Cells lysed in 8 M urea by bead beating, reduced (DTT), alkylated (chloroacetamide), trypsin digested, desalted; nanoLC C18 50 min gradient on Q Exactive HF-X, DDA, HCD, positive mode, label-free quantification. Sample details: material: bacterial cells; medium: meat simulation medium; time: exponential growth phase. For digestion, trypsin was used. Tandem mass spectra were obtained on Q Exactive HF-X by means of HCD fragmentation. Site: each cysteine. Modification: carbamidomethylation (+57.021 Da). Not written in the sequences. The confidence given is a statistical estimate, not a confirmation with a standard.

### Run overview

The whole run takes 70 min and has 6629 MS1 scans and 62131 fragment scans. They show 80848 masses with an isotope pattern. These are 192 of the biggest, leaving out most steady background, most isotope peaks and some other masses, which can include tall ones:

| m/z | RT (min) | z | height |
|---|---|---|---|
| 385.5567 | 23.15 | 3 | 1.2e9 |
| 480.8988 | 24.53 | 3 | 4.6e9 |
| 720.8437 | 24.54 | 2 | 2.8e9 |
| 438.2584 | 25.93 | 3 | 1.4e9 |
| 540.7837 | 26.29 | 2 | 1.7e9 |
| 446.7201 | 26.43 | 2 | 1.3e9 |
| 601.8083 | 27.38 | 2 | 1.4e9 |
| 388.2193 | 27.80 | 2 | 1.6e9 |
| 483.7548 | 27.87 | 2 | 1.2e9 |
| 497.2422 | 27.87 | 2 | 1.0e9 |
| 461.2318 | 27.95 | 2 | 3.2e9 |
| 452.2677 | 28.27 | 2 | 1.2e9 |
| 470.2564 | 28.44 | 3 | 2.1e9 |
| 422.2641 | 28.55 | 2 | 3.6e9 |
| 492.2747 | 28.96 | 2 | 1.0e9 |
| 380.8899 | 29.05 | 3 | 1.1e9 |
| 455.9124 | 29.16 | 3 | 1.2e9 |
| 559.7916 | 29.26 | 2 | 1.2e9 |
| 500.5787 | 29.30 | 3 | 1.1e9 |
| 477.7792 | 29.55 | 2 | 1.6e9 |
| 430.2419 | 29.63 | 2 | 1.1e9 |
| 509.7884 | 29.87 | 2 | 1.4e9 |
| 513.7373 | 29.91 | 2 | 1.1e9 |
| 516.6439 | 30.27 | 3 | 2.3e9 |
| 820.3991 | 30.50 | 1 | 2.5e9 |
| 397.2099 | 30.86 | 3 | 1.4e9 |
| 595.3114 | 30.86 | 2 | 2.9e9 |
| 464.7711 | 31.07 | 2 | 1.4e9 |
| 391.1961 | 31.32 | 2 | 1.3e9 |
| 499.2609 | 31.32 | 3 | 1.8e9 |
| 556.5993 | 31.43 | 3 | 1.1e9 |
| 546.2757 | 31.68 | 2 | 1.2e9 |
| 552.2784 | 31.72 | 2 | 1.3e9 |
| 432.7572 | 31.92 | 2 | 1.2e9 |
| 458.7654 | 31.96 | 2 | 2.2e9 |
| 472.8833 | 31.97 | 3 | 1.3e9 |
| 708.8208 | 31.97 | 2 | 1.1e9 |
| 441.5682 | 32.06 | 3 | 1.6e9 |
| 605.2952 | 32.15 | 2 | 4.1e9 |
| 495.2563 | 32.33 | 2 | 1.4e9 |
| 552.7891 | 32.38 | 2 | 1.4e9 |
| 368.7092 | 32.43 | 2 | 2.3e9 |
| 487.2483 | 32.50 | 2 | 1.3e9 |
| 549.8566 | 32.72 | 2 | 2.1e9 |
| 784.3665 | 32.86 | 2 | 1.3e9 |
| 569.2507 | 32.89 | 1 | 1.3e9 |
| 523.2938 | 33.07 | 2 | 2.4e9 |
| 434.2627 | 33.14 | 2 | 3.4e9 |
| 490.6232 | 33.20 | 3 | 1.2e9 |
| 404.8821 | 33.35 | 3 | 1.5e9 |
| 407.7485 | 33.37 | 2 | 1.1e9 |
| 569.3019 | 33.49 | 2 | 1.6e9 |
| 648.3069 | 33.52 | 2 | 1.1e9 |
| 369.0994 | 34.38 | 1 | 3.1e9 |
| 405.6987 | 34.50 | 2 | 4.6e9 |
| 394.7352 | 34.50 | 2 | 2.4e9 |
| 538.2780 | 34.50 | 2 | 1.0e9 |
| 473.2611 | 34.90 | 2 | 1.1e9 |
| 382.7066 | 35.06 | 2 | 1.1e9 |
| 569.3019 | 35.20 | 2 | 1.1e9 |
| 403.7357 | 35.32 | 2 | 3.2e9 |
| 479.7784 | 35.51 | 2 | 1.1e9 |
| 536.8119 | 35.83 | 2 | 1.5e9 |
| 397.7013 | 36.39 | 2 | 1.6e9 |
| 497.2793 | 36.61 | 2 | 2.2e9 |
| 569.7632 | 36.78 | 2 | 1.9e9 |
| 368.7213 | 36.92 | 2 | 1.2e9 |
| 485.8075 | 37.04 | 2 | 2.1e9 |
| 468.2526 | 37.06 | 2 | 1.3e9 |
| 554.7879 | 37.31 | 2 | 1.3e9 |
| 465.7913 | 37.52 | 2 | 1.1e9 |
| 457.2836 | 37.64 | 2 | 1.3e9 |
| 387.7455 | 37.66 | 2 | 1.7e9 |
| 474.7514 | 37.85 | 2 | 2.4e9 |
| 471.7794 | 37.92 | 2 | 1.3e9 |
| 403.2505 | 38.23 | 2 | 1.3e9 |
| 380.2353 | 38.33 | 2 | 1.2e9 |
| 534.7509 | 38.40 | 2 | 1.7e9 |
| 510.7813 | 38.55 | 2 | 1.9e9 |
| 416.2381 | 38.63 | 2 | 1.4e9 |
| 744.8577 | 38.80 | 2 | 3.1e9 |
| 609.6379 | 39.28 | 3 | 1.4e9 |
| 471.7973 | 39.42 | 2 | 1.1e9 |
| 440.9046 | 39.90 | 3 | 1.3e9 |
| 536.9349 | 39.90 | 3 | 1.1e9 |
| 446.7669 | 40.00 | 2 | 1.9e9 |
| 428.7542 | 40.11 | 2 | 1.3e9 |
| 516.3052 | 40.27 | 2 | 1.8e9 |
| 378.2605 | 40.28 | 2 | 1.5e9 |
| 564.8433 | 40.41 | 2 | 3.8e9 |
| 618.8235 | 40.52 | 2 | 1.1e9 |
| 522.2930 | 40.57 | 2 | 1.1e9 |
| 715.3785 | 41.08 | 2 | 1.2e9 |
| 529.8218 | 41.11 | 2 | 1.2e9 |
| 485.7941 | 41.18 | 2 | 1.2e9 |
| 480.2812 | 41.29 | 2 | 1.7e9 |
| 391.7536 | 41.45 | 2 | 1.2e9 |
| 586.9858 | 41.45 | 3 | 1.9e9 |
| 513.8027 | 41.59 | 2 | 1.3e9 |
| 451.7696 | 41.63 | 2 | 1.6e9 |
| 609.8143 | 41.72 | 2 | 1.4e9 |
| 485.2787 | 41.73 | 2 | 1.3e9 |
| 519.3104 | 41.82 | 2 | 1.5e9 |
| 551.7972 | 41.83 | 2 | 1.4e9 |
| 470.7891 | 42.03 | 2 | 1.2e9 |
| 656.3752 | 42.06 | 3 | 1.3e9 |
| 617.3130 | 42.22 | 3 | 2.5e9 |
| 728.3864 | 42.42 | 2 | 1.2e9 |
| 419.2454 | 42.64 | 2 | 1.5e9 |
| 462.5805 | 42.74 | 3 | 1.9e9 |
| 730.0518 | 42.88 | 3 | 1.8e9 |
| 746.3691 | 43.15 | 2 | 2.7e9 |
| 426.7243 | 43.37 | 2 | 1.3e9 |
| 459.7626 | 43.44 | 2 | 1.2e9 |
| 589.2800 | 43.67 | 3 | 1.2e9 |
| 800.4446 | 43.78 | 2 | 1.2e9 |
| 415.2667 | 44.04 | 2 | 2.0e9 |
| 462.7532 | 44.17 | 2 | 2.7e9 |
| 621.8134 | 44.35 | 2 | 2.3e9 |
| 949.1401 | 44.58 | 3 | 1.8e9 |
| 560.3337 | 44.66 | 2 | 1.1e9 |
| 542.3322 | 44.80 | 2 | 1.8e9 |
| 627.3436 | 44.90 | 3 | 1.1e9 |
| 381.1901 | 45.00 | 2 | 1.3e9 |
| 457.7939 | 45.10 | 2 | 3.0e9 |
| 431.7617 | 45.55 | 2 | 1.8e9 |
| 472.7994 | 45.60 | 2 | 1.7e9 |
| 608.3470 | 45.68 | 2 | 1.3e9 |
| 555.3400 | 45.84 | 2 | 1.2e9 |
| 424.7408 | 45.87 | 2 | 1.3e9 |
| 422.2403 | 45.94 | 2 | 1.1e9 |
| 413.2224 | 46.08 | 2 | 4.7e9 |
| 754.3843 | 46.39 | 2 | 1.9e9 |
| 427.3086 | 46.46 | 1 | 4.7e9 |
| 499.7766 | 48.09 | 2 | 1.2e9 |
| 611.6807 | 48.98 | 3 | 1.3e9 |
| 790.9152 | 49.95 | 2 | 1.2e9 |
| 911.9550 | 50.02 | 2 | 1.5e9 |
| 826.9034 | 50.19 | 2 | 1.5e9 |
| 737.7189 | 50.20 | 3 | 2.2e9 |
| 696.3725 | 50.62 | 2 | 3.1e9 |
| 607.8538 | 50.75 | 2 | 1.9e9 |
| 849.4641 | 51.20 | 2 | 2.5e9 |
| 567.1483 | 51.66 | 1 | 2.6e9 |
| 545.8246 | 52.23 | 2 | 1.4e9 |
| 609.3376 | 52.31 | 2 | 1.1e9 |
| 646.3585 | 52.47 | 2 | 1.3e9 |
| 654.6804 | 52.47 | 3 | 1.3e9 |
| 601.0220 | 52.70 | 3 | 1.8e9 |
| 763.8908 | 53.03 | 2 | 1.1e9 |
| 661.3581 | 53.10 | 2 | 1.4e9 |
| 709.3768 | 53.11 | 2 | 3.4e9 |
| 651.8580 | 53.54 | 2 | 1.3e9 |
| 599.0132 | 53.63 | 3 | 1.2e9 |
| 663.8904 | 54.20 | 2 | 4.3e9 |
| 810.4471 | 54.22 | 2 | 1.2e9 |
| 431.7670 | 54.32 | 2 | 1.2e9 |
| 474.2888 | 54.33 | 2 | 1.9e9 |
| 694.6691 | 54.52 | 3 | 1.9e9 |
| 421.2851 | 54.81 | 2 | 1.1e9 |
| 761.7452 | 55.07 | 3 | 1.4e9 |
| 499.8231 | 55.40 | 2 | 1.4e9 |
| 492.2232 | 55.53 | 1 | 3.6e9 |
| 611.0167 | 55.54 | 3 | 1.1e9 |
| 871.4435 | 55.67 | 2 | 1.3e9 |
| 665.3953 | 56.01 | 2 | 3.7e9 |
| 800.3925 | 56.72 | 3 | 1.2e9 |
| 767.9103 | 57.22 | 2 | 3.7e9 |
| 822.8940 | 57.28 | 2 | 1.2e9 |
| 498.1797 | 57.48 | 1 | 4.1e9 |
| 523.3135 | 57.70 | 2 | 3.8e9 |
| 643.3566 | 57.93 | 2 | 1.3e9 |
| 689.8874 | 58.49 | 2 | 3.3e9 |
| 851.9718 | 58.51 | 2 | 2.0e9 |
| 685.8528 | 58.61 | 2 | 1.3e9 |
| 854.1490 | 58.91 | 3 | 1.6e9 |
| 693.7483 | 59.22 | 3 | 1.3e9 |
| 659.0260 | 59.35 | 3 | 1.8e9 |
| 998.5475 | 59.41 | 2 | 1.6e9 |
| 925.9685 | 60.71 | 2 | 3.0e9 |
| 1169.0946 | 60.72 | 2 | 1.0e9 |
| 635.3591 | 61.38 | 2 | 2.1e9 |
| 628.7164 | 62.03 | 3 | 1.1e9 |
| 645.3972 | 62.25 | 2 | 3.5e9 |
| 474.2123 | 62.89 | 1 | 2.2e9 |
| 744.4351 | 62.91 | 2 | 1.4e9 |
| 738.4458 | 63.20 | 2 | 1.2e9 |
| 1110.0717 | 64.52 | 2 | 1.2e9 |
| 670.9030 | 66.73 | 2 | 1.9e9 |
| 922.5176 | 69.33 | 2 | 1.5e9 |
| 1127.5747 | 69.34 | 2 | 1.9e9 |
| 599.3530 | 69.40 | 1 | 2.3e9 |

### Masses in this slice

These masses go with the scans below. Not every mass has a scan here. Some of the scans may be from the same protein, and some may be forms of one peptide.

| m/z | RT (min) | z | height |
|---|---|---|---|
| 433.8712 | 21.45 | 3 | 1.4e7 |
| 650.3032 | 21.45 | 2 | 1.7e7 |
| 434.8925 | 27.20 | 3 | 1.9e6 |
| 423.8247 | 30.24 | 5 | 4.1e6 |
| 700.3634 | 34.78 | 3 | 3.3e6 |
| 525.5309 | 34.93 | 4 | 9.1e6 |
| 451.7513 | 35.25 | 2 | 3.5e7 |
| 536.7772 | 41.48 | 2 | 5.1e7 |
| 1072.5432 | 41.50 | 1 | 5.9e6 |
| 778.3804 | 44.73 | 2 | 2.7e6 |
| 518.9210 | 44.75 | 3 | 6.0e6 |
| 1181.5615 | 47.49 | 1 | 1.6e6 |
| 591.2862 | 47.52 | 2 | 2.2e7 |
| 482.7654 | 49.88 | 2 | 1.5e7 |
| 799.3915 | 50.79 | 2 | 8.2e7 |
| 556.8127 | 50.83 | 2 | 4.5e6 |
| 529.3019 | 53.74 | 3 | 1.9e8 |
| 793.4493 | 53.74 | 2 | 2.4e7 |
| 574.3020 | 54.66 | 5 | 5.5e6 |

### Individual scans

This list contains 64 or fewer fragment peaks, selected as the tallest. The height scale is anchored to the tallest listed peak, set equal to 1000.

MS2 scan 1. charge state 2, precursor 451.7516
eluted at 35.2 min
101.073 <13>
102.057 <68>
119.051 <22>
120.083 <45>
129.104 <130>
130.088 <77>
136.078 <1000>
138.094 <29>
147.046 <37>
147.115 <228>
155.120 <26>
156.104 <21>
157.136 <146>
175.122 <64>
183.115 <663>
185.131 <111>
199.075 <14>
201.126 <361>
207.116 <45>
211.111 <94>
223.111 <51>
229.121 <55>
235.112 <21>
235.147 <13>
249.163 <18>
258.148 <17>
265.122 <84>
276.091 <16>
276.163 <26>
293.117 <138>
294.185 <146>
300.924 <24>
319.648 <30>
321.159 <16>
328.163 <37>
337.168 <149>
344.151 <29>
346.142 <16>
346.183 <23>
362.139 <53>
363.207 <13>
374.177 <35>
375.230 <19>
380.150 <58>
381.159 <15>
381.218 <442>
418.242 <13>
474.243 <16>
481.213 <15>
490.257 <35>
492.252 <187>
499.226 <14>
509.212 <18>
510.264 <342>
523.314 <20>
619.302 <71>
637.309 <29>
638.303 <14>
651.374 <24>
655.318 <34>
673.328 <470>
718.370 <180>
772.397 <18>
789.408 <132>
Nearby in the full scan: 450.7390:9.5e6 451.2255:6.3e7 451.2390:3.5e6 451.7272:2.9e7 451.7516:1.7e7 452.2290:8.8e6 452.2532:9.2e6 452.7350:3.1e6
Proposed peptide: LAVEDVEK [95%]
Protein: DUF1269 domain-containing protein (RAK27_15400, A0AAW9K2E5)
What each peak is: y1 147.115, y2 276.163, y3 375.230, y4 490.257, y5 619.302, y6 718.370, y7 789.408, b2 185.131, y1-H2O 129.104, y1-NH3 130.088, y2-H2O 258.148, b5-H2O 510.264, a2 157.136, int VED 344.151, Imm-E 102.057

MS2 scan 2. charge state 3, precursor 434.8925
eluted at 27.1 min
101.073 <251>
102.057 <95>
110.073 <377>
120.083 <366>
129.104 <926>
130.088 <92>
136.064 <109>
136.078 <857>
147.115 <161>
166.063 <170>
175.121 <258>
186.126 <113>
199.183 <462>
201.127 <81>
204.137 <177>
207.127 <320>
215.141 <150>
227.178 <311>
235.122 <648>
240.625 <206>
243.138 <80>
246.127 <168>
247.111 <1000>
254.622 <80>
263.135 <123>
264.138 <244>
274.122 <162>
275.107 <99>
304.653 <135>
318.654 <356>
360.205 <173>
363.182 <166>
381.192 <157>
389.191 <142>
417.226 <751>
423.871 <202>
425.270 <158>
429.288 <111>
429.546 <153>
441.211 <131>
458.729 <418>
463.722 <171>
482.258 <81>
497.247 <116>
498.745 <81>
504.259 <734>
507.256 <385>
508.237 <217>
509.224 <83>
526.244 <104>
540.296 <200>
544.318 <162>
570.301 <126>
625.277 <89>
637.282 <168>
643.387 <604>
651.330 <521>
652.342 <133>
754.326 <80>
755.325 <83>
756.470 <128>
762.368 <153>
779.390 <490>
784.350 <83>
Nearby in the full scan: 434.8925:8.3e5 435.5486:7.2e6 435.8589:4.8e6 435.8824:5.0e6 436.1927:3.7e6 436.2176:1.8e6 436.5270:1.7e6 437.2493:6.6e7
Proposed peptide: YKENEVDHLR [90%]
Protein: HAD family hydrolase (RAK27_03405, A0AAW9JVM7)
What each peak is: y1 175.121, y3 425.270, y4 540.296, y9(2+) 570.301, b8(2+) 508.237, y8-H2O(2+) 497.247, Imm-E 102.057, Imm-H 110.073, Imm-Y 136.078
Another precursor seems to contribute: ILVDGKPK (2+, m/z 435.28): y1 147.115, b2 227.178, y4 429.288, y5 544.318, y6 643.387, y7 756.470

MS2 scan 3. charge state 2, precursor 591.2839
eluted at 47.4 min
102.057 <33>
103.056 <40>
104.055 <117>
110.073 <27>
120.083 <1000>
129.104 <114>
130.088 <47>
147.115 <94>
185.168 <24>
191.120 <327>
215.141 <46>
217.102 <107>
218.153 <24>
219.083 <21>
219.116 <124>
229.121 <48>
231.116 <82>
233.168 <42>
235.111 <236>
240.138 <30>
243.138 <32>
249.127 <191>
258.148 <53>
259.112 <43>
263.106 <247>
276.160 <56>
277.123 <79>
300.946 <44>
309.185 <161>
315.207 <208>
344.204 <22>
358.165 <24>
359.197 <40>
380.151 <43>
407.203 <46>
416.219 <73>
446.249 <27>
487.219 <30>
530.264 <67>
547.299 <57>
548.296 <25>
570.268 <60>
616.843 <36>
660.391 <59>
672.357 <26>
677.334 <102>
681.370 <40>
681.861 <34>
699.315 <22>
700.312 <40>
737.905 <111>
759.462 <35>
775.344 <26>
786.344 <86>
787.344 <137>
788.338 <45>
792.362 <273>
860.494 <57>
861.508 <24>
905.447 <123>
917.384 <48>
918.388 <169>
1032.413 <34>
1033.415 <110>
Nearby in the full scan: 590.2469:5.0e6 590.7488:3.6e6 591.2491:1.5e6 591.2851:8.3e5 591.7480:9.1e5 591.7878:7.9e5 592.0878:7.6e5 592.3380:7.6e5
Proposed peptide: EFIDFNGPDK [99%]
Protein: DUF1269 domain-containing protein (RAK27_15400, A0AAW9K2E5)
What each peak is: y1 147.115, y3 359.197, y4 416.219, y5 530.264, y6 677.334, y7 792.362, y8 905.447, b2 277.123, y1-H2O 129.104, y1-NH3 130.088, b2-H2O 259.112, a1 102.057, a2 249.127, Imm-F 120.083
Another precursor seems to contribute: FDMSEYMEK (2+, m/z 590.25): b2 263.106, y2 276.160, y3 407.203, y4 570.268, y5 699.315, y6 786.344, y7 917.384, y8 1032.413

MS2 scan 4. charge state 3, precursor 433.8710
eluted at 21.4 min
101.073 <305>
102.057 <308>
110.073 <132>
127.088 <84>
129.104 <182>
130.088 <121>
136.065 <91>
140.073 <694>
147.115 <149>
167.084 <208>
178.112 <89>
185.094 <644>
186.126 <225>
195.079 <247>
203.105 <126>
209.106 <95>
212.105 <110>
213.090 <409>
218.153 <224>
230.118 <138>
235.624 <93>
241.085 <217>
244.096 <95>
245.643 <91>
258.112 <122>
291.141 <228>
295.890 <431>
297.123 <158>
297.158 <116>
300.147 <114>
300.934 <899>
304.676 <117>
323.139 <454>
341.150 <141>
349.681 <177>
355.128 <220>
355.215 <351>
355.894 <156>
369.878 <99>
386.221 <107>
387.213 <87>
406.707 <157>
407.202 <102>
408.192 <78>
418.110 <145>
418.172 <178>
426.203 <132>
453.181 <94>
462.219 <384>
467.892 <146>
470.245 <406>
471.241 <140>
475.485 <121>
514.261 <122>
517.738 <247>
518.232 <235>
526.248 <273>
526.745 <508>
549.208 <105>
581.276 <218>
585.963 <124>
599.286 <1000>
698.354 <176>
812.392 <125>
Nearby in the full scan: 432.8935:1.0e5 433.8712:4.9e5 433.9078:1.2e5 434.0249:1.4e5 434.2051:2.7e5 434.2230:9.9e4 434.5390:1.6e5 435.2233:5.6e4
Proposed peptide: ETQENVEDHAK [99%]
Protein: DUF1269 domain-containing protein (RAK27_15400, A0AAW9K2E5)
What each peak is: y1 147.115, y2 218.153, y3 355.215, y3(2+) 178.112, y4 470.245, y4(2+) 235.624, y5 599.286, y5(2+) 300.147, y6 698.354, y6(2+) 349.681, y7 812.392, y7(2+) 406.707, y1-H2O 129.104, y1-NH3 130.088, y5-H2O 581.276, y5-H2O(2+) 291.141, y8-H2O(2+) 462.219, y9-H2O(2+) 526.248, y9-NH3(2+) 526.745, b2-H2O 213.090, b3-H2O 341.150, a1 102.057, a2 203.105, int HA 209.106, int TQ-H2O 212.105, int TQ 230.118, int EN 244.096, int QE 258.112, int EDHA 453.181, Imm-Q 101.073, Imm-H 110.073

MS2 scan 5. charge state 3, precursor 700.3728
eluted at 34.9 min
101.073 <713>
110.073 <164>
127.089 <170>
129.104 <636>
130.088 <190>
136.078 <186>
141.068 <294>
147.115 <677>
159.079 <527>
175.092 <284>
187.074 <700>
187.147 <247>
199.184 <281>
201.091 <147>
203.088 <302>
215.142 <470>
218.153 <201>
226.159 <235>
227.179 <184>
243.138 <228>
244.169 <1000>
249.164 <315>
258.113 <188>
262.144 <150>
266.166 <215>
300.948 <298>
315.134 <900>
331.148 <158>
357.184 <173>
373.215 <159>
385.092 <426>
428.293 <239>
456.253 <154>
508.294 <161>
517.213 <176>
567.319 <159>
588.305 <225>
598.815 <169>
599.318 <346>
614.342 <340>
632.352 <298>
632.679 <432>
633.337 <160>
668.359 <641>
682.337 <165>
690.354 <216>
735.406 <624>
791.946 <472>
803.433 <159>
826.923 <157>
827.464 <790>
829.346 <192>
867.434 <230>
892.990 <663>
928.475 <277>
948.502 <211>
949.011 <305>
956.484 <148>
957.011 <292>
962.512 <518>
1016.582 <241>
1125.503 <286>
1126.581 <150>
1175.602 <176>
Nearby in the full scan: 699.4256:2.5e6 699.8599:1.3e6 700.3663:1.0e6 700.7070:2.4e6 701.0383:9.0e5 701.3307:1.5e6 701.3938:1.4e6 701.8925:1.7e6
Proposed peptide: GEQMAILEHKPNHQLEPK [99%]
Protein: DUF1269 domain-containing protein (RAK27_15400, A0AAW9K2E5)
What each peak is: y1 147.115, y2 244.169, y3 373.215, y8 962.512, y10(2+) 614.342, y12(2+) 735.406, y13(2+) 791.946, y14(2+) 827.464, y15(2+) 892.990, y16(2+) 957.011, b2 187.074, b3 315.134, b5 517.213, b16(2+) 928.475, y1-H2O 129.104, y1-NH3 130.088, y2-H2O 226.159, y16-NH3(2+) 948.502, a2 159.079, int MA-CO 175.092, int IL-CO 199.184, int MA 203.088, int LE-CO 215.142, int IL 227.179, int LE 243.138, int EQ 258.113, int HK 266.166, int QMA 331.148, int LEHK 508.294, Imm-Q 101.073, Imm-H 110.073, y16-NH3(2+) M+1 949.011

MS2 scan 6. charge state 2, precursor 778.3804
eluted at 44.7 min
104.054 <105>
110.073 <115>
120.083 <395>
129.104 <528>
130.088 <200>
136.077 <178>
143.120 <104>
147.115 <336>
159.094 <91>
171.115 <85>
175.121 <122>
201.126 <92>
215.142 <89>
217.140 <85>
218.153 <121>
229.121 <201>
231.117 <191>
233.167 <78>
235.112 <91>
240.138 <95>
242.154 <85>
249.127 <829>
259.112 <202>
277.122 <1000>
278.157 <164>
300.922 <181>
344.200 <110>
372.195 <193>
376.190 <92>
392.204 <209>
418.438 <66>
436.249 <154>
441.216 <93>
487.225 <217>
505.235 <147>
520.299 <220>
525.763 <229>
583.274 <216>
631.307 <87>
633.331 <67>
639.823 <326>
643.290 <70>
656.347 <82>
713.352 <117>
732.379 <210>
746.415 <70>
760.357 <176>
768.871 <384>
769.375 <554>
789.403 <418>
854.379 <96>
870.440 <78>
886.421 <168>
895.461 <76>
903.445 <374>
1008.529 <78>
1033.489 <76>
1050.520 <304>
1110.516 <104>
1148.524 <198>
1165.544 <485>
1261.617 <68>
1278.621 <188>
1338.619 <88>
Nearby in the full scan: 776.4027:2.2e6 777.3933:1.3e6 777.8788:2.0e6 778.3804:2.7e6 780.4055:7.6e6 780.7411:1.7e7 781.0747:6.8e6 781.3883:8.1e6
Proposed peptide: EFIDFNGPDKNMK via the M+1 peak [99%]
Protein: DUF1269 domain-containing protein (RAK27_15400, A0AAW9K2E5)
What each peak is: y1 147.115, y2 278.157, y3 392.204, y4 520.299, y6 732.379, y7 789.403, y8 903.445, y9 1050.520, y9(2+) 525.763, y10 1165.544, y10(2+) 583.274, y11 1278.621, y11(2+) 639.823, y12(2+) 713.352, b2 277.122, b4 505.235, y1-H2O 129.104, y1-NH3 130.088, y8-NH3 886.421, y9-NH3 1033.489, y10-NH3 1148.524, y11-NH3 1261.617, y11-NH3(2+) 631.307, b2-H2O 259.112, b3-H2O 372.195, b4-H2O 487.225, a2 249.127, prec-H2O(2+) 768.871, int ID-CO 201.126, int ID 229.121, int FID 376.190, Imm-M 104.054, Imm-F 120.083, prec-H2O(2+) M+1 769.375

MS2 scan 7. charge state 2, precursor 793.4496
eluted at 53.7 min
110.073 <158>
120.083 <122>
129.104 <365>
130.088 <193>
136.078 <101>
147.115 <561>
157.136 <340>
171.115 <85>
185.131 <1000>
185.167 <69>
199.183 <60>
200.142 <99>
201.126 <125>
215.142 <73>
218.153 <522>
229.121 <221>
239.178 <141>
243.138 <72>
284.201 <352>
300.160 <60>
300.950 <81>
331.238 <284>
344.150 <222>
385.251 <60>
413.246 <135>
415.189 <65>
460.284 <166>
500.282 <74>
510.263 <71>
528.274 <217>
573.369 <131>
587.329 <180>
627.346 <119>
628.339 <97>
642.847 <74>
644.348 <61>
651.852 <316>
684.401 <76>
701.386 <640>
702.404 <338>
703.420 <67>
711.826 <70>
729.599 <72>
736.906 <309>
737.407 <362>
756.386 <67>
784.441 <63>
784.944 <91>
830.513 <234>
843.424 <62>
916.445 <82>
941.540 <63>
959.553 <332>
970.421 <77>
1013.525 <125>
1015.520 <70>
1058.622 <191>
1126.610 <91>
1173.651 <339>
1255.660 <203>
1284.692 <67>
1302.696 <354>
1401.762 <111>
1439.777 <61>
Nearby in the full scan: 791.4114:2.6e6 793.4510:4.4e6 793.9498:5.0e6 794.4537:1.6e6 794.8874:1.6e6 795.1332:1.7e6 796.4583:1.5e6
Relative to scan 1, this peptide measures about 683.40 Da heavier. The peaks in common include scan 1's b2 and y1. Moved by the same mass: scan 1's y2 to 959.553 (y8 here), y3 to 1058.622 (y9 here), y4 to 1173.651 (y10 here), y5 to 1302.696 (y11 here), y6 to 1401.762 (y12 here).
Proposed peptide: LAVEDVEKEIELAK [99%]
Protein: DUF1269 domain-containing protein (RAK27_15400, A0AAW9K2E5)
What each peak is: y1 147.115, y2 218.153, y3 331.238, y4 460.284, y5 573.369, y7 830.513, y8 959.553, y9 1058.622, y10 1173.651, y10(2+) 587.329, y11 1302.696, y11(2+) 651.852, y12 1401.762, y12(2+) 701.386, y13(2+) 736.906, b2 185.131, b3 284.201, b4 413.246, b5 528.274, b6 627.346, b7 756.386, b9 1013.525, b10 1126.610, b11 1255.660, b11(2+) 628.339, b13 1439.777, y1-H2O 129.104, y1-NH3 130.088, y2-H2O 200.142, y2-NH3 201.126, y6-H2O 684.401, y8-H2O 941.540, y11-H2O 1284.692, y11-H2O(2+) 642.847, b5-H2O 510.263, a2 157.136, a4 385.251, a5 500.282, prec-H2O(2+) 784.441, int AV 171.115, int EI-CO 215.142, int VE 229.121, int EI 243.138, int AVE 300.160, int VED 344.150, int AVED 415.189, y13(2+) M+1 737.407, prec-H2O(2+) M+1 784.944

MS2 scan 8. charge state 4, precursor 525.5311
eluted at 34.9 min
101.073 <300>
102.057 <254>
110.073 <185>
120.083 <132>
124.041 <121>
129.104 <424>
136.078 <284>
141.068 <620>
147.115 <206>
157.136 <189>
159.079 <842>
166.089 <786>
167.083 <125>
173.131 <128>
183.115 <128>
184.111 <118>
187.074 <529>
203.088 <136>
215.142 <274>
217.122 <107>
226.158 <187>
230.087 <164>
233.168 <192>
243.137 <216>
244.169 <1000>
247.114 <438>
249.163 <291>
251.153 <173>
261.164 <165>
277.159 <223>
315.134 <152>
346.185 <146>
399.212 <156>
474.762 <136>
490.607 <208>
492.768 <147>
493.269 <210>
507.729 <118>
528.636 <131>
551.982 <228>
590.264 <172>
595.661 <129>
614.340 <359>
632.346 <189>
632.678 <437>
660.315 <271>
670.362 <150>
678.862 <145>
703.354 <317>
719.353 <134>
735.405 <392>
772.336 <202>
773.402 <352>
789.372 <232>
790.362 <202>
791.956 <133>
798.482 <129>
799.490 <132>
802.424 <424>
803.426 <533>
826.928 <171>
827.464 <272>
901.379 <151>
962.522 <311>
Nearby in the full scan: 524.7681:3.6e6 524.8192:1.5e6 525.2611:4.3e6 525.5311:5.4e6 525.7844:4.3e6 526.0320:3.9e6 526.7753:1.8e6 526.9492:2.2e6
Same neutral mass as scan 5, in a different charge state and at about the same time. Recurring here: that scan's b3, y1, y2, y8, y10(2+), y12(2+), y13(2+) and y14(2+).
Proposed peptide: GEQMAILEHKPNHQLEPK [99%]
Protein: DUF1269 domain-containing protein (RAK27_15400, A0AAW9K2E5)
What each peak is: y1 147.115, y2 244.169, y8 962.522, y10(2+) 614.340, y11(2+) 678.862, y12(2+) 735.405, y12(3+) 490.607, y13(2+) 791.956, y14(2+) 827.464, y14(3+) 551.982, y15(3+) 595.661, b2 187.074, b3 315.134, y1-H2O 129.104, y2-H2O 226.158, a2 159.079, int PNHQLE 719.353, Imm-Q 101.073, Imm-E 102.057, Imm-H 110.073

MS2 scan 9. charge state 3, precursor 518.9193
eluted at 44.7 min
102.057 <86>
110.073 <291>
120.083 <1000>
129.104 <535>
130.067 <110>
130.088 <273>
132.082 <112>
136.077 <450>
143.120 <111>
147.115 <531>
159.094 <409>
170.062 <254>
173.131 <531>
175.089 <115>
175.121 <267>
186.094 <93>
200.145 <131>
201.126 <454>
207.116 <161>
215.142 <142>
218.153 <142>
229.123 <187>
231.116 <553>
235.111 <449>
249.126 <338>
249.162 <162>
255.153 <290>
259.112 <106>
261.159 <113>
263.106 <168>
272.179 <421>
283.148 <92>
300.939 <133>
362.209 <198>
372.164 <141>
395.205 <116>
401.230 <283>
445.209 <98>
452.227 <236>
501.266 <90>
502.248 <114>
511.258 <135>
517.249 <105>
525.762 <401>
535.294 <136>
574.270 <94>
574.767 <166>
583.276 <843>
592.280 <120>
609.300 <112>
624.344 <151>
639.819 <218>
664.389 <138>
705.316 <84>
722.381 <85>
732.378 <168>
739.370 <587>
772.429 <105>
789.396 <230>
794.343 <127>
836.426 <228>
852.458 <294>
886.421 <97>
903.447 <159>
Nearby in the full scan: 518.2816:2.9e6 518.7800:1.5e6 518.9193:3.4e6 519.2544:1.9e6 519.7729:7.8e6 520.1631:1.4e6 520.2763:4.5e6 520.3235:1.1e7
Against scan 3, the neutral mass is about 373.18 Da heavier. Recurring here: scan 3's y1. Moved by the same mass: that scan's y3 to 732.378 (y6 here), y4 to 789.396 (y7 here), y5 to 903.447 (y8 here).
Proposed peptide: EFIDFNGPDKNMK [99%]
Protein: DUF1269 domain-containing protein (RAK27_15400, A0AAW9K2E5)
What each peak is: y1 147.115, y6 732.378, y7 789.396, y7(2+) 395.205, y8 903.447, y8(2+) 452.227, y9(2+) 525.762, y10(2+) 583.276, y11(2+) 639.819, y1-H2O 129.104, y1-NH3 130.088, y8-NH3 886.421, y9-NH3(2+) 517.249, y10-H2O(2+) 574.270, y10-NH3(2+) 574.767, b2-H2O 259.112, a1 102.057, a2 249.126, a3 362.209, Imm-F 120.083

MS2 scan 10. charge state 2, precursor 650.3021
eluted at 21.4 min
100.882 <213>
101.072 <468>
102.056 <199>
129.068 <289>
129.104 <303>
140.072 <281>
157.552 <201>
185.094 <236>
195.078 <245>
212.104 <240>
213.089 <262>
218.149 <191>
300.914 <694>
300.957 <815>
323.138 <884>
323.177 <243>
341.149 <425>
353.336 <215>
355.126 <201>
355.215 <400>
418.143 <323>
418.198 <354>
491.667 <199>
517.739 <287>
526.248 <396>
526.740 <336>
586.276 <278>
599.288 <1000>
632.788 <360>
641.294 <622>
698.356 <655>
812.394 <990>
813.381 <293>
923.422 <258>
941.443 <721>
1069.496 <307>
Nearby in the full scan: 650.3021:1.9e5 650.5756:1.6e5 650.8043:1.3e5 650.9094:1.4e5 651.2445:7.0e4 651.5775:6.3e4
The same neutral mass as scan 4, at another charge and at about the same time. Shared peaks include that scan's y2, y3, y5, y6 and y7.
Proposed peptide: ETQENVEDHAK [99%]
Protein: DUF1269 domain-containing protein (RAK27_15400, A0AAW9K2E5)
What each peak is: y2 218.149, y3 355.215, y5 599.288, y6 698.356, y7 812.394, y8 941.443, y9 1069.496, y1-H2O 129.104, y8-H2O 923.422, y9-H2O(2+) 526.248, y9-NH3(2+) 526.740, b2-H2O 213.089, b3-H2O 341.149, a1 102.056, prec-H2O(2+) 641.294, Imm-Q 101.072

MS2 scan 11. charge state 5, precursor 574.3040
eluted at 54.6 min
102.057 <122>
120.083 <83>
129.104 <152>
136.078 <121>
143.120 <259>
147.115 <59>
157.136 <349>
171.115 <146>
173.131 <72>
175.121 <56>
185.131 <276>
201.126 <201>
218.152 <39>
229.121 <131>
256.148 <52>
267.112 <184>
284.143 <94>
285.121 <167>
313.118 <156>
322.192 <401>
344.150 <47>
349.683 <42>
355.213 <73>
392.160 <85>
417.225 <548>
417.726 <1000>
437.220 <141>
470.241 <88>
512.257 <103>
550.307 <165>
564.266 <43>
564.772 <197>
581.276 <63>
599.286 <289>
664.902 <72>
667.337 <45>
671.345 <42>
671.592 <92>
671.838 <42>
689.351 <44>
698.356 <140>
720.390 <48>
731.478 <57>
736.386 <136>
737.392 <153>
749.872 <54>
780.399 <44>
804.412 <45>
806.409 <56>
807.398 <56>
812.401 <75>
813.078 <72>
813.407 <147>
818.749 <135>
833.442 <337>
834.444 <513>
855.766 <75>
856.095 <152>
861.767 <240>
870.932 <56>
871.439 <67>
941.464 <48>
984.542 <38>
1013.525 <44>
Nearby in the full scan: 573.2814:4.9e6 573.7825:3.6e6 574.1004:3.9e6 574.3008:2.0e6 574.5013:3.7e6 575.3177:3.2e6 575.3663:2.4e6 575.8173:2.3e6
Proposed peptide: LAVEDVEKEIELAKETQENVEDHAK via the M+1 peak [99%]
Protein: DUF1269 domain-containing protein (RAK27_15400, A0AAW9K2E5)
What each peak is: y1 147.115, y2 218.152, y3 355.213, y4 470.241, y5 599.286, y6 698.356, y6(2+) 349.683, y7 812.401, y13(2+) 749.872, y14(2+) 806.409, y15(2+) 870.932, y20(3+) 780.399, y21(3+) 818.749, y22(3+) 861.767, b2 185.131, b9 1013.525, b13(2+) 720.390, y1-H2O 129.104, y2-NH3 201.126, y5-H2O 581.276, a2 157.136, int VED 344.150, Imm-E 102.057, y7 M+1 813.407, y15(2+) M+1 871.439

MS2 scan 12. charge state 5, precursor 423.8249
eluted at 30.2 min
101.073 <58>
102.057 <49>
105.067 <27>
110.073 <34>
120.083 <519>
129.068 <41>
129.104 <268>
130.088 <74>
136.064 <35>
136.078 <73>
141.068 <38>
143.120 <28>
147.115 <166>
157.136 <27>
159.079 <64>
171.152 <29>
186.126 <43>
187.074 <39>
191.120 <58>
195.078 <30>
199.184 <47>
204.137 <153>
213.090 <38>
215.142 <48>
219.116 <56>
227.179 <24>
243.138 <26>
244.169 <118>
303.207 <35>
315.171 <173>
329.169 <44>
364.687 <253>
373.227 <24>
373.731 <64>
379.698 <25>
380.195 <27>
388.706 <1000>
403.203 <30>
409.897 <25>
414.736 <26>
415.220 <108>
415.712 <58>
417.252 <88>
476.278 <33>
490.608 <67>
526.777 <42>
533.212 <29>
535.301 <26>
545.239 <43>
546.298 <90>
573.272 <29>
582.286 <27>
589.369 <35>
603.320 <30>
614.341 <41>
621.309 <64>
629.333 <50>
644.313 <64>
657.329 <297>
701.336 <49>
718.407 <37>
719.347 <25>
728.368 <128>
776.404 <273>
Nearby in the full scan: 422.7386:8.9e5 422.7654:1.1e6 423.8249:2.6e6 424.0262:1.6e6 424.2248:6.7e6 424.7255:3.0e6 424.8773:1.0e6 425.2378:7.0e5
Compared with scan 5, the neutral mass is about 15.99 Da heavier. Shared peaks include that scan's b2, y1, y2 and y10(2+). Moved by the same mass: scan 5's b5 to 533.212.
Proposed peptide: GEQM(+15.99)AILEHKPNHQLEPK [90%]
Protein: DUF1269 domain-containing protein (RAK27_15400, A0AAW9K2E5)
What each peak is: y1 147.115, y2 244.169, y10(2+) 614.341, y10(3+) 409.897, y12(3+) 490.608, b2 187.074, b5 533.212, y1-H2O 129.104, y1-NH3 130.088, a2 159.079, Imm-Q 101.073, Imm-E 102.057, Imm-H 110.073

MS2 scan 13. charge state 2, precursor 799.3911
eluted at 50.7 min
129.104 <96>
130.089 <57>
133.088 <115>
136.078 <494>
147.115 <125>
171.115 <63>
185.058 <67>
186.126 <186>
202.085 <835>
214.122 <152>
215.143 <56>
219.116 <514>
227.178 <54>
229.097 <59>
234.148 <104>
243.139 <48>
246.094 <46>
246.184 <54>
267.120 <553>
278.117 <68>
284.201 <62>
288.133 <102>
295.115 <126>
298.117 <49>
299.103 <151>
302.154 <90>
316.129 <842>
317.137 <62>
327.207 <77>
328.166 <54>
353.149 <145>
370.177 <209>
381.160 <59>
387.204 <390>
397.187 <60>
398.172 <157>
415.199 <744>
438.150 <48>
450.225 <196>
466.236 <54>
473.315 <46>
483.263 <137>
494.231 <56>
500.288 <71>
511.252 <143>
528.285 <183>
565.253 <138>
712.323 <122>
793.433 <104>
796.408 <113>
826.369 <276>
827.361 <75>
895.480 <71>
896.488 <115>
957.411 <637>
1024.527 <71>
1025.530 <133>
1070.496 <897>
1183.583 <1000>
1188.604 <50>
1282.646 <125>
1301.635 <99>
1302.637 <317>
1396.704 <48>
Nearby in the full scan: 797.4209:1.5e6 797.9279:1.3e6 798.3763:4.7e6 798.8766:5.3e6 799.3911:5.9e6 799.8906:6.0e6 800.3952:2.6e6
Proposed peptide: SNNVIIMNFDSESK [99%]
Protein: DUF1269 domain-containing protein (RAK27_15400, A0AAW9K2E5)
What each peak is: y1 147.115, y2 234.148, y4 450.225, y5 565.253, y6 712.323, y7 826.369, y8 957.411, y9 1070.496, y10 1183.583, y11 1282.646, y12 1396.704, b2 202.085, b3 316.129, b4 415.199, b5 528.285, y1-H2O 129.104, y1-NH3 130.089, b2-NH3 185.058, b3-H2O 298.117, b3-NH3 299.103, b4-H2O 397.187, b4-NH3 398.172, a3 288.133, a4 387.204, a5 500.288, int NV-CO 186.126, int NV 214.122, int II 227.178, int NN 229.097, int MN 246.094, int NVI 327.207, int NNV 328.166
Another precursor seems to contribute: YMGGYEVCYNLVK (2+, m/z 798.38): y2 246.184, b2 295.115, y4 473.315, y6 796.408, y7 895.480, y8 1024.527, y11 1301.635

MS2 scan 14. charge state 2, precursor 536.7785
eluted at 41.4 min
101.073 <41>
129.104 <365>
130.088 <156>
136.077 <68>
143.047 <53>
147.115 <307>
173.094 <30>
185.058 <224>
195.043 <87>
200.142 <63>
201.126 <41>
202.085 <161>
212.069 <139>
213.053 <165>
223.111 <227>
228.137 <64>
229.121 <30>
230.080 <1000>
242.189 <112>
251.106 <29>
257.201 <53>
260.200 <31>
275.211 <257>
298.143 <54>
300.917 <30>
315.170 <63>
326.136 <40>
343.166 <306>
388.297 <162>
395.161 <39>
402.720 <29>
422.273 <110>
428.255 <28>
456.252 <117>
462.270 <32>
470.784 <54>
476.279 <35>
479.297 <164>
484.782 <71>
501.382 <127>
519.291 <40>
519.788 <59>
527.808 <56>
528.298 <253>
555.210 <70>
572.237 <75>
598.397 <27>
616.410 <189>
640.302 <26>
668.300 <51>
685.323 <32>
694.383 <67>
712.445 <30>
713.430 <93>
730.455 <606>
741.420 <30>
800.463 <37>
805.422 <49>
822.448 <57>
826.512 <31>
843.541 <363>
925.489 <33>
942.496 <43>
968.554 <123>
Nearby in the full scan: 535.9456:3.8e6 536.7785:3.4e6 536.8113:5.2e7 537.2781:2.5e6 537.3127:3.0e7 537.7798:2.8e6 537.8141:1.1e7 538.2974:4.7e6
Proposed peptide: SYQAFSEIK [90%]
Protein: DUF1269 domain-containing protein (RAK27_15400, A0AAW9K2E5)
What each peak is: y1 147.115, y2 260.200, y4 476.279, y6 694.383, y7 822.448, b2 251.106, y1-H2O 129.104, y1-NH3 130.088, y2-H2O 242.189, y7-NH3 805.422, y7-H2O(2+) 402.720, a2 223.111, Imm-Q 101.073, Imm-Y 136.077
Another precursor seems to contribute: DNLNDILKK (2+, m/z 536.81): b2 230.080, y2 275.211, b3 343.166, y3 388.297, y4 501.382, b5 572.237, y5 616.410, b6 685.323, y6 730.455, y7 843.541

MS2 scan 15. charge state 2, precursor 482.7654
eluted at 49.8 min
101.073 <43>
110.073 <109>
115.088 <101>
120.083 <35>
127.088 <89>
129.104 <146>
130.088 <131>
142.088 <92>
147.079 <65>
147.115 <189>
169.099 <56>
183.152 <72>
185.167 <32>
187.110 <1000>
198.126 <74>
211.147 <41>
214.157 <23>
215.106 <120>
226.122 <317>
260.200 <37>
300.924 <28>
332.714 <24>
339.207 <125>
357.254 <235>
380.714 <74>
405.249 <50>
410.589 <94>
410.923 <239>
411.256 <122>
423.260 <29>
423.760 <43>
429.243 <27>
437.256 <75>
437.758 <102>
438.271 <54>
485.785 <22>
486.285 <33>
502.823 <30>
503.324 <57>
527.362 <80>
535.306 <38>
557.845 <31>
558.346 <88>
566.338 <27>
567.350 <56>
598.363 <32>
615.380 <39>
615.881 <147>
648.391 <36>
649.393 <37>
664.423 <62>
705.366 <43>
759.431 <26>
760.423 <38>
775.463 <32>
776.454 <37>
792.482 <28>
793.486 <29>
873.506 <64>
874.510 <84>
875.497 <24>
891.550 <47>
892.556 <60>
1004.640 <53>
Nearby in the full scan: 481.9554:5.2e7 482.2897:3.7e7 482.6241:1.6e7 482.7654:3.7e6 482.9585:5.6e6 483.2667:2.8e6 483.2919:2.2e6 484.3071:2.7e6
Proposed peptide: not identified

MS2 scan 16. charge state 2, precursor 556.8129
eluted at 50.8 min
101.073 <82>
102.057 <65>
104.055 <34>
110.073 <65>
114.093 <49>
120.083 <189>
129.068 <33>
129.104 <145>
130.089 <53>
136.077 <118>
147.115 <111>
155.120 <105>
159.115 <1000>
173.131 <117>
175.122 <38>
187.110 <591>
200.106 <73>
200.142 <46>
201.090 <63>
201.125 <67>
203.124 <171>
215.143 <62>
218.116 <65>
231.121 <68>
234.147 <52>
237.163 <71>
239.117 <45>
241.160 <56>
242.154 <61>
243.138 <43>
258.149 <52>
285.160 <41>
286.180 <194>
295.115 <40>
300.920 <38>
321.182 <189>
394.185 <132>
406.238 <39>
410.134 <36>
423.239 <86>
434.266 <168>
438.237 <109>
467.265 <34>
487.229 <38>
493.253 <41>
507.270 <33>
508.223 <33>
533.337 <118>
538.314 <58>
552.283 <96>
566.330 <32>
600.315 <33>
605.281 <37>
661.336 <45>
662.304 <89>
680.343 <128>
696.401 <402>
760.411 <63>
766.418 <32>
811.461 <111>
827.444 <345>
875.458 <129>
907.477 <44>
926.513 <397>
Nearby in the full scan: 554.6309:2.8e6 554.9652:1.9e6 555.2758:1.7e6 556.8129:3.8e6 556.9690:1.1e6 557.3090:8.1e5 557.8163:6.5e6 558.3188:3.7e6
Proposed peptide: SVVMYVLSSK [99%]
Protein: HAD family hydrolase (RAK27_03405, A0AAW9JVM7)
What each peak is: y1 147.115, y2 234.147, y3 321.182, y4 434.266, y5 533.337, y6 696.401, y7 827.444, y8 926.513, b2 187.110, b3 286.180, y1-H2O 129.104, y1-NH3 130.089, a2 159.115, int LS-CO 173.131, int LS 201.125, int VM-CO 203.124, int VM 231.121, int MY 295.115, int VMY 394.185, int VVMY 493.253, int MYVL 507.270, Imm-M 104.055, Imm-Y 136.077
Another precursor seems to contribute: DREFIVFVGPSGCGK (3+, m/z 556.62): y5 508.223, y6 605.281, b5 661.336, y7 662.304, b6 760.411, b7 907.477

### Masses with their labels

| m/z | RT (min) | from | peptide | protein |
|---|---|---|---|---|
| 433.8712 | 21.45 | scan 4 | ETQENVEDHAK | DUF1269 domain-containing protein (A0AAW9K2E5) |
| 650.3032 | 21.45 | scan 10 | ETQENVEDHAK | DUF1269 domain-containing protein (A0AAW9K2E5) |
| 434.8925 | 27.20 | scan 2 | YKENEVDHLR | HAD family hydrolase (A0AAW9JVM7) |
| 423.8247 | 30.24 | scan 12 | GEQM(+15.99)AILEHKPNHQLEPK | DUF1269 domain-containing protein (A0AAW9K2E5) |
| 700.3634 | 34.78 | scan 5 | GEQMAILEHKPNHQLEPK | DUF1269 domain-containing protein (A0AAW9K2E5) |
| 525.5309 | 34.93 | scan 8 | GEQMAILEHKPNHQLEPK | DUF1269 domain-containing protein (A0AAW9K2E5) |
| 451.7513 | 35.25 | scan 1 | LAVEDVEK | DUF1269 domain-containing protein (A0AAW9K2E5) |
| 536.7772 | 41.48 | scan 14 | SYQAFSEIK | DUF1269 domain-containing protein (A0AAW9K2E5) |
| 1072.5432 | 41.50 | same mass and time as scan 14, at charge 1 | SYQAFSEIK | DUF1269 domain-containing protein (A0AAW9K2E5) |
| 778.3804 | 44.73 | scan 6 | EFIDFNGPDKNMK via the M+1 peak | DUF1269 domain-containing protein (A0AAW9K2E5) |
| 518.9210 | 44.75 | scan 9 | EFIDFNGPDKNMK | DUF1269 domain-containing protein (A0AAW9K2E5) |
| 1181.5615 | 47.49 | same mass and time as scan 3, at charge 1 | EFIDFNGPDK | DUF1269 domain-containing protein (A0AAW9K2E5) |
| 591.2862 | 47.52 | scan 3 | EFIDFNGPDK | DUF1269 domain-containing protein (A0AAW9K2E5) |
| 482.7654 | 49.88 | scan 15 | not assigned | - |
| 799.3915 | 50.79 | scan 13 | SNNVIIMNFDSESK | DUF1269 domain-containing protein (A0AAW9K2E5) |
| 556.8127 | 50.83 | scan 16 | SVVMYVLSSK | HAD family hydrolase (A0AAW9JVM7) |
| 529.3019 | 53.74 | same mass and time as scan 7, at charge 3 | LAVEDVEKEIELAK | DUF1269 domain-containing protein (A0AAW9K2E5) |
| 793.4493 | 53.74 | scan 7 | LAVEDVEKEIELAK | DUF1269 domain-containing protein (A0AAW9K2E5) |
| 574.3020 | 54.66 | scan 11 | LAVEDVEKEIELAKETQENVEDHAK via the M+1 peak | DUF1269 domain-containing protein (A0AAW9K2E5) |

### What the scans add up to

- Scans 1, 3, 4, 5, 6, 7, 8, 9, 10, 11, 12, 13 and 14: 9 peptides of DUF1269 domain-containing protein (RAK27_15400, A0AAW9K2E5). These scans cover residues 2-24, 34-64 and 148-172 of its 179 residues.
- Scans 2 and 16: 2 peptides of HAD family hydrolase (RAK27_03405, A0AAW9JVM7). These scans cover residues 79-88 and 104-113 of its 217 residues.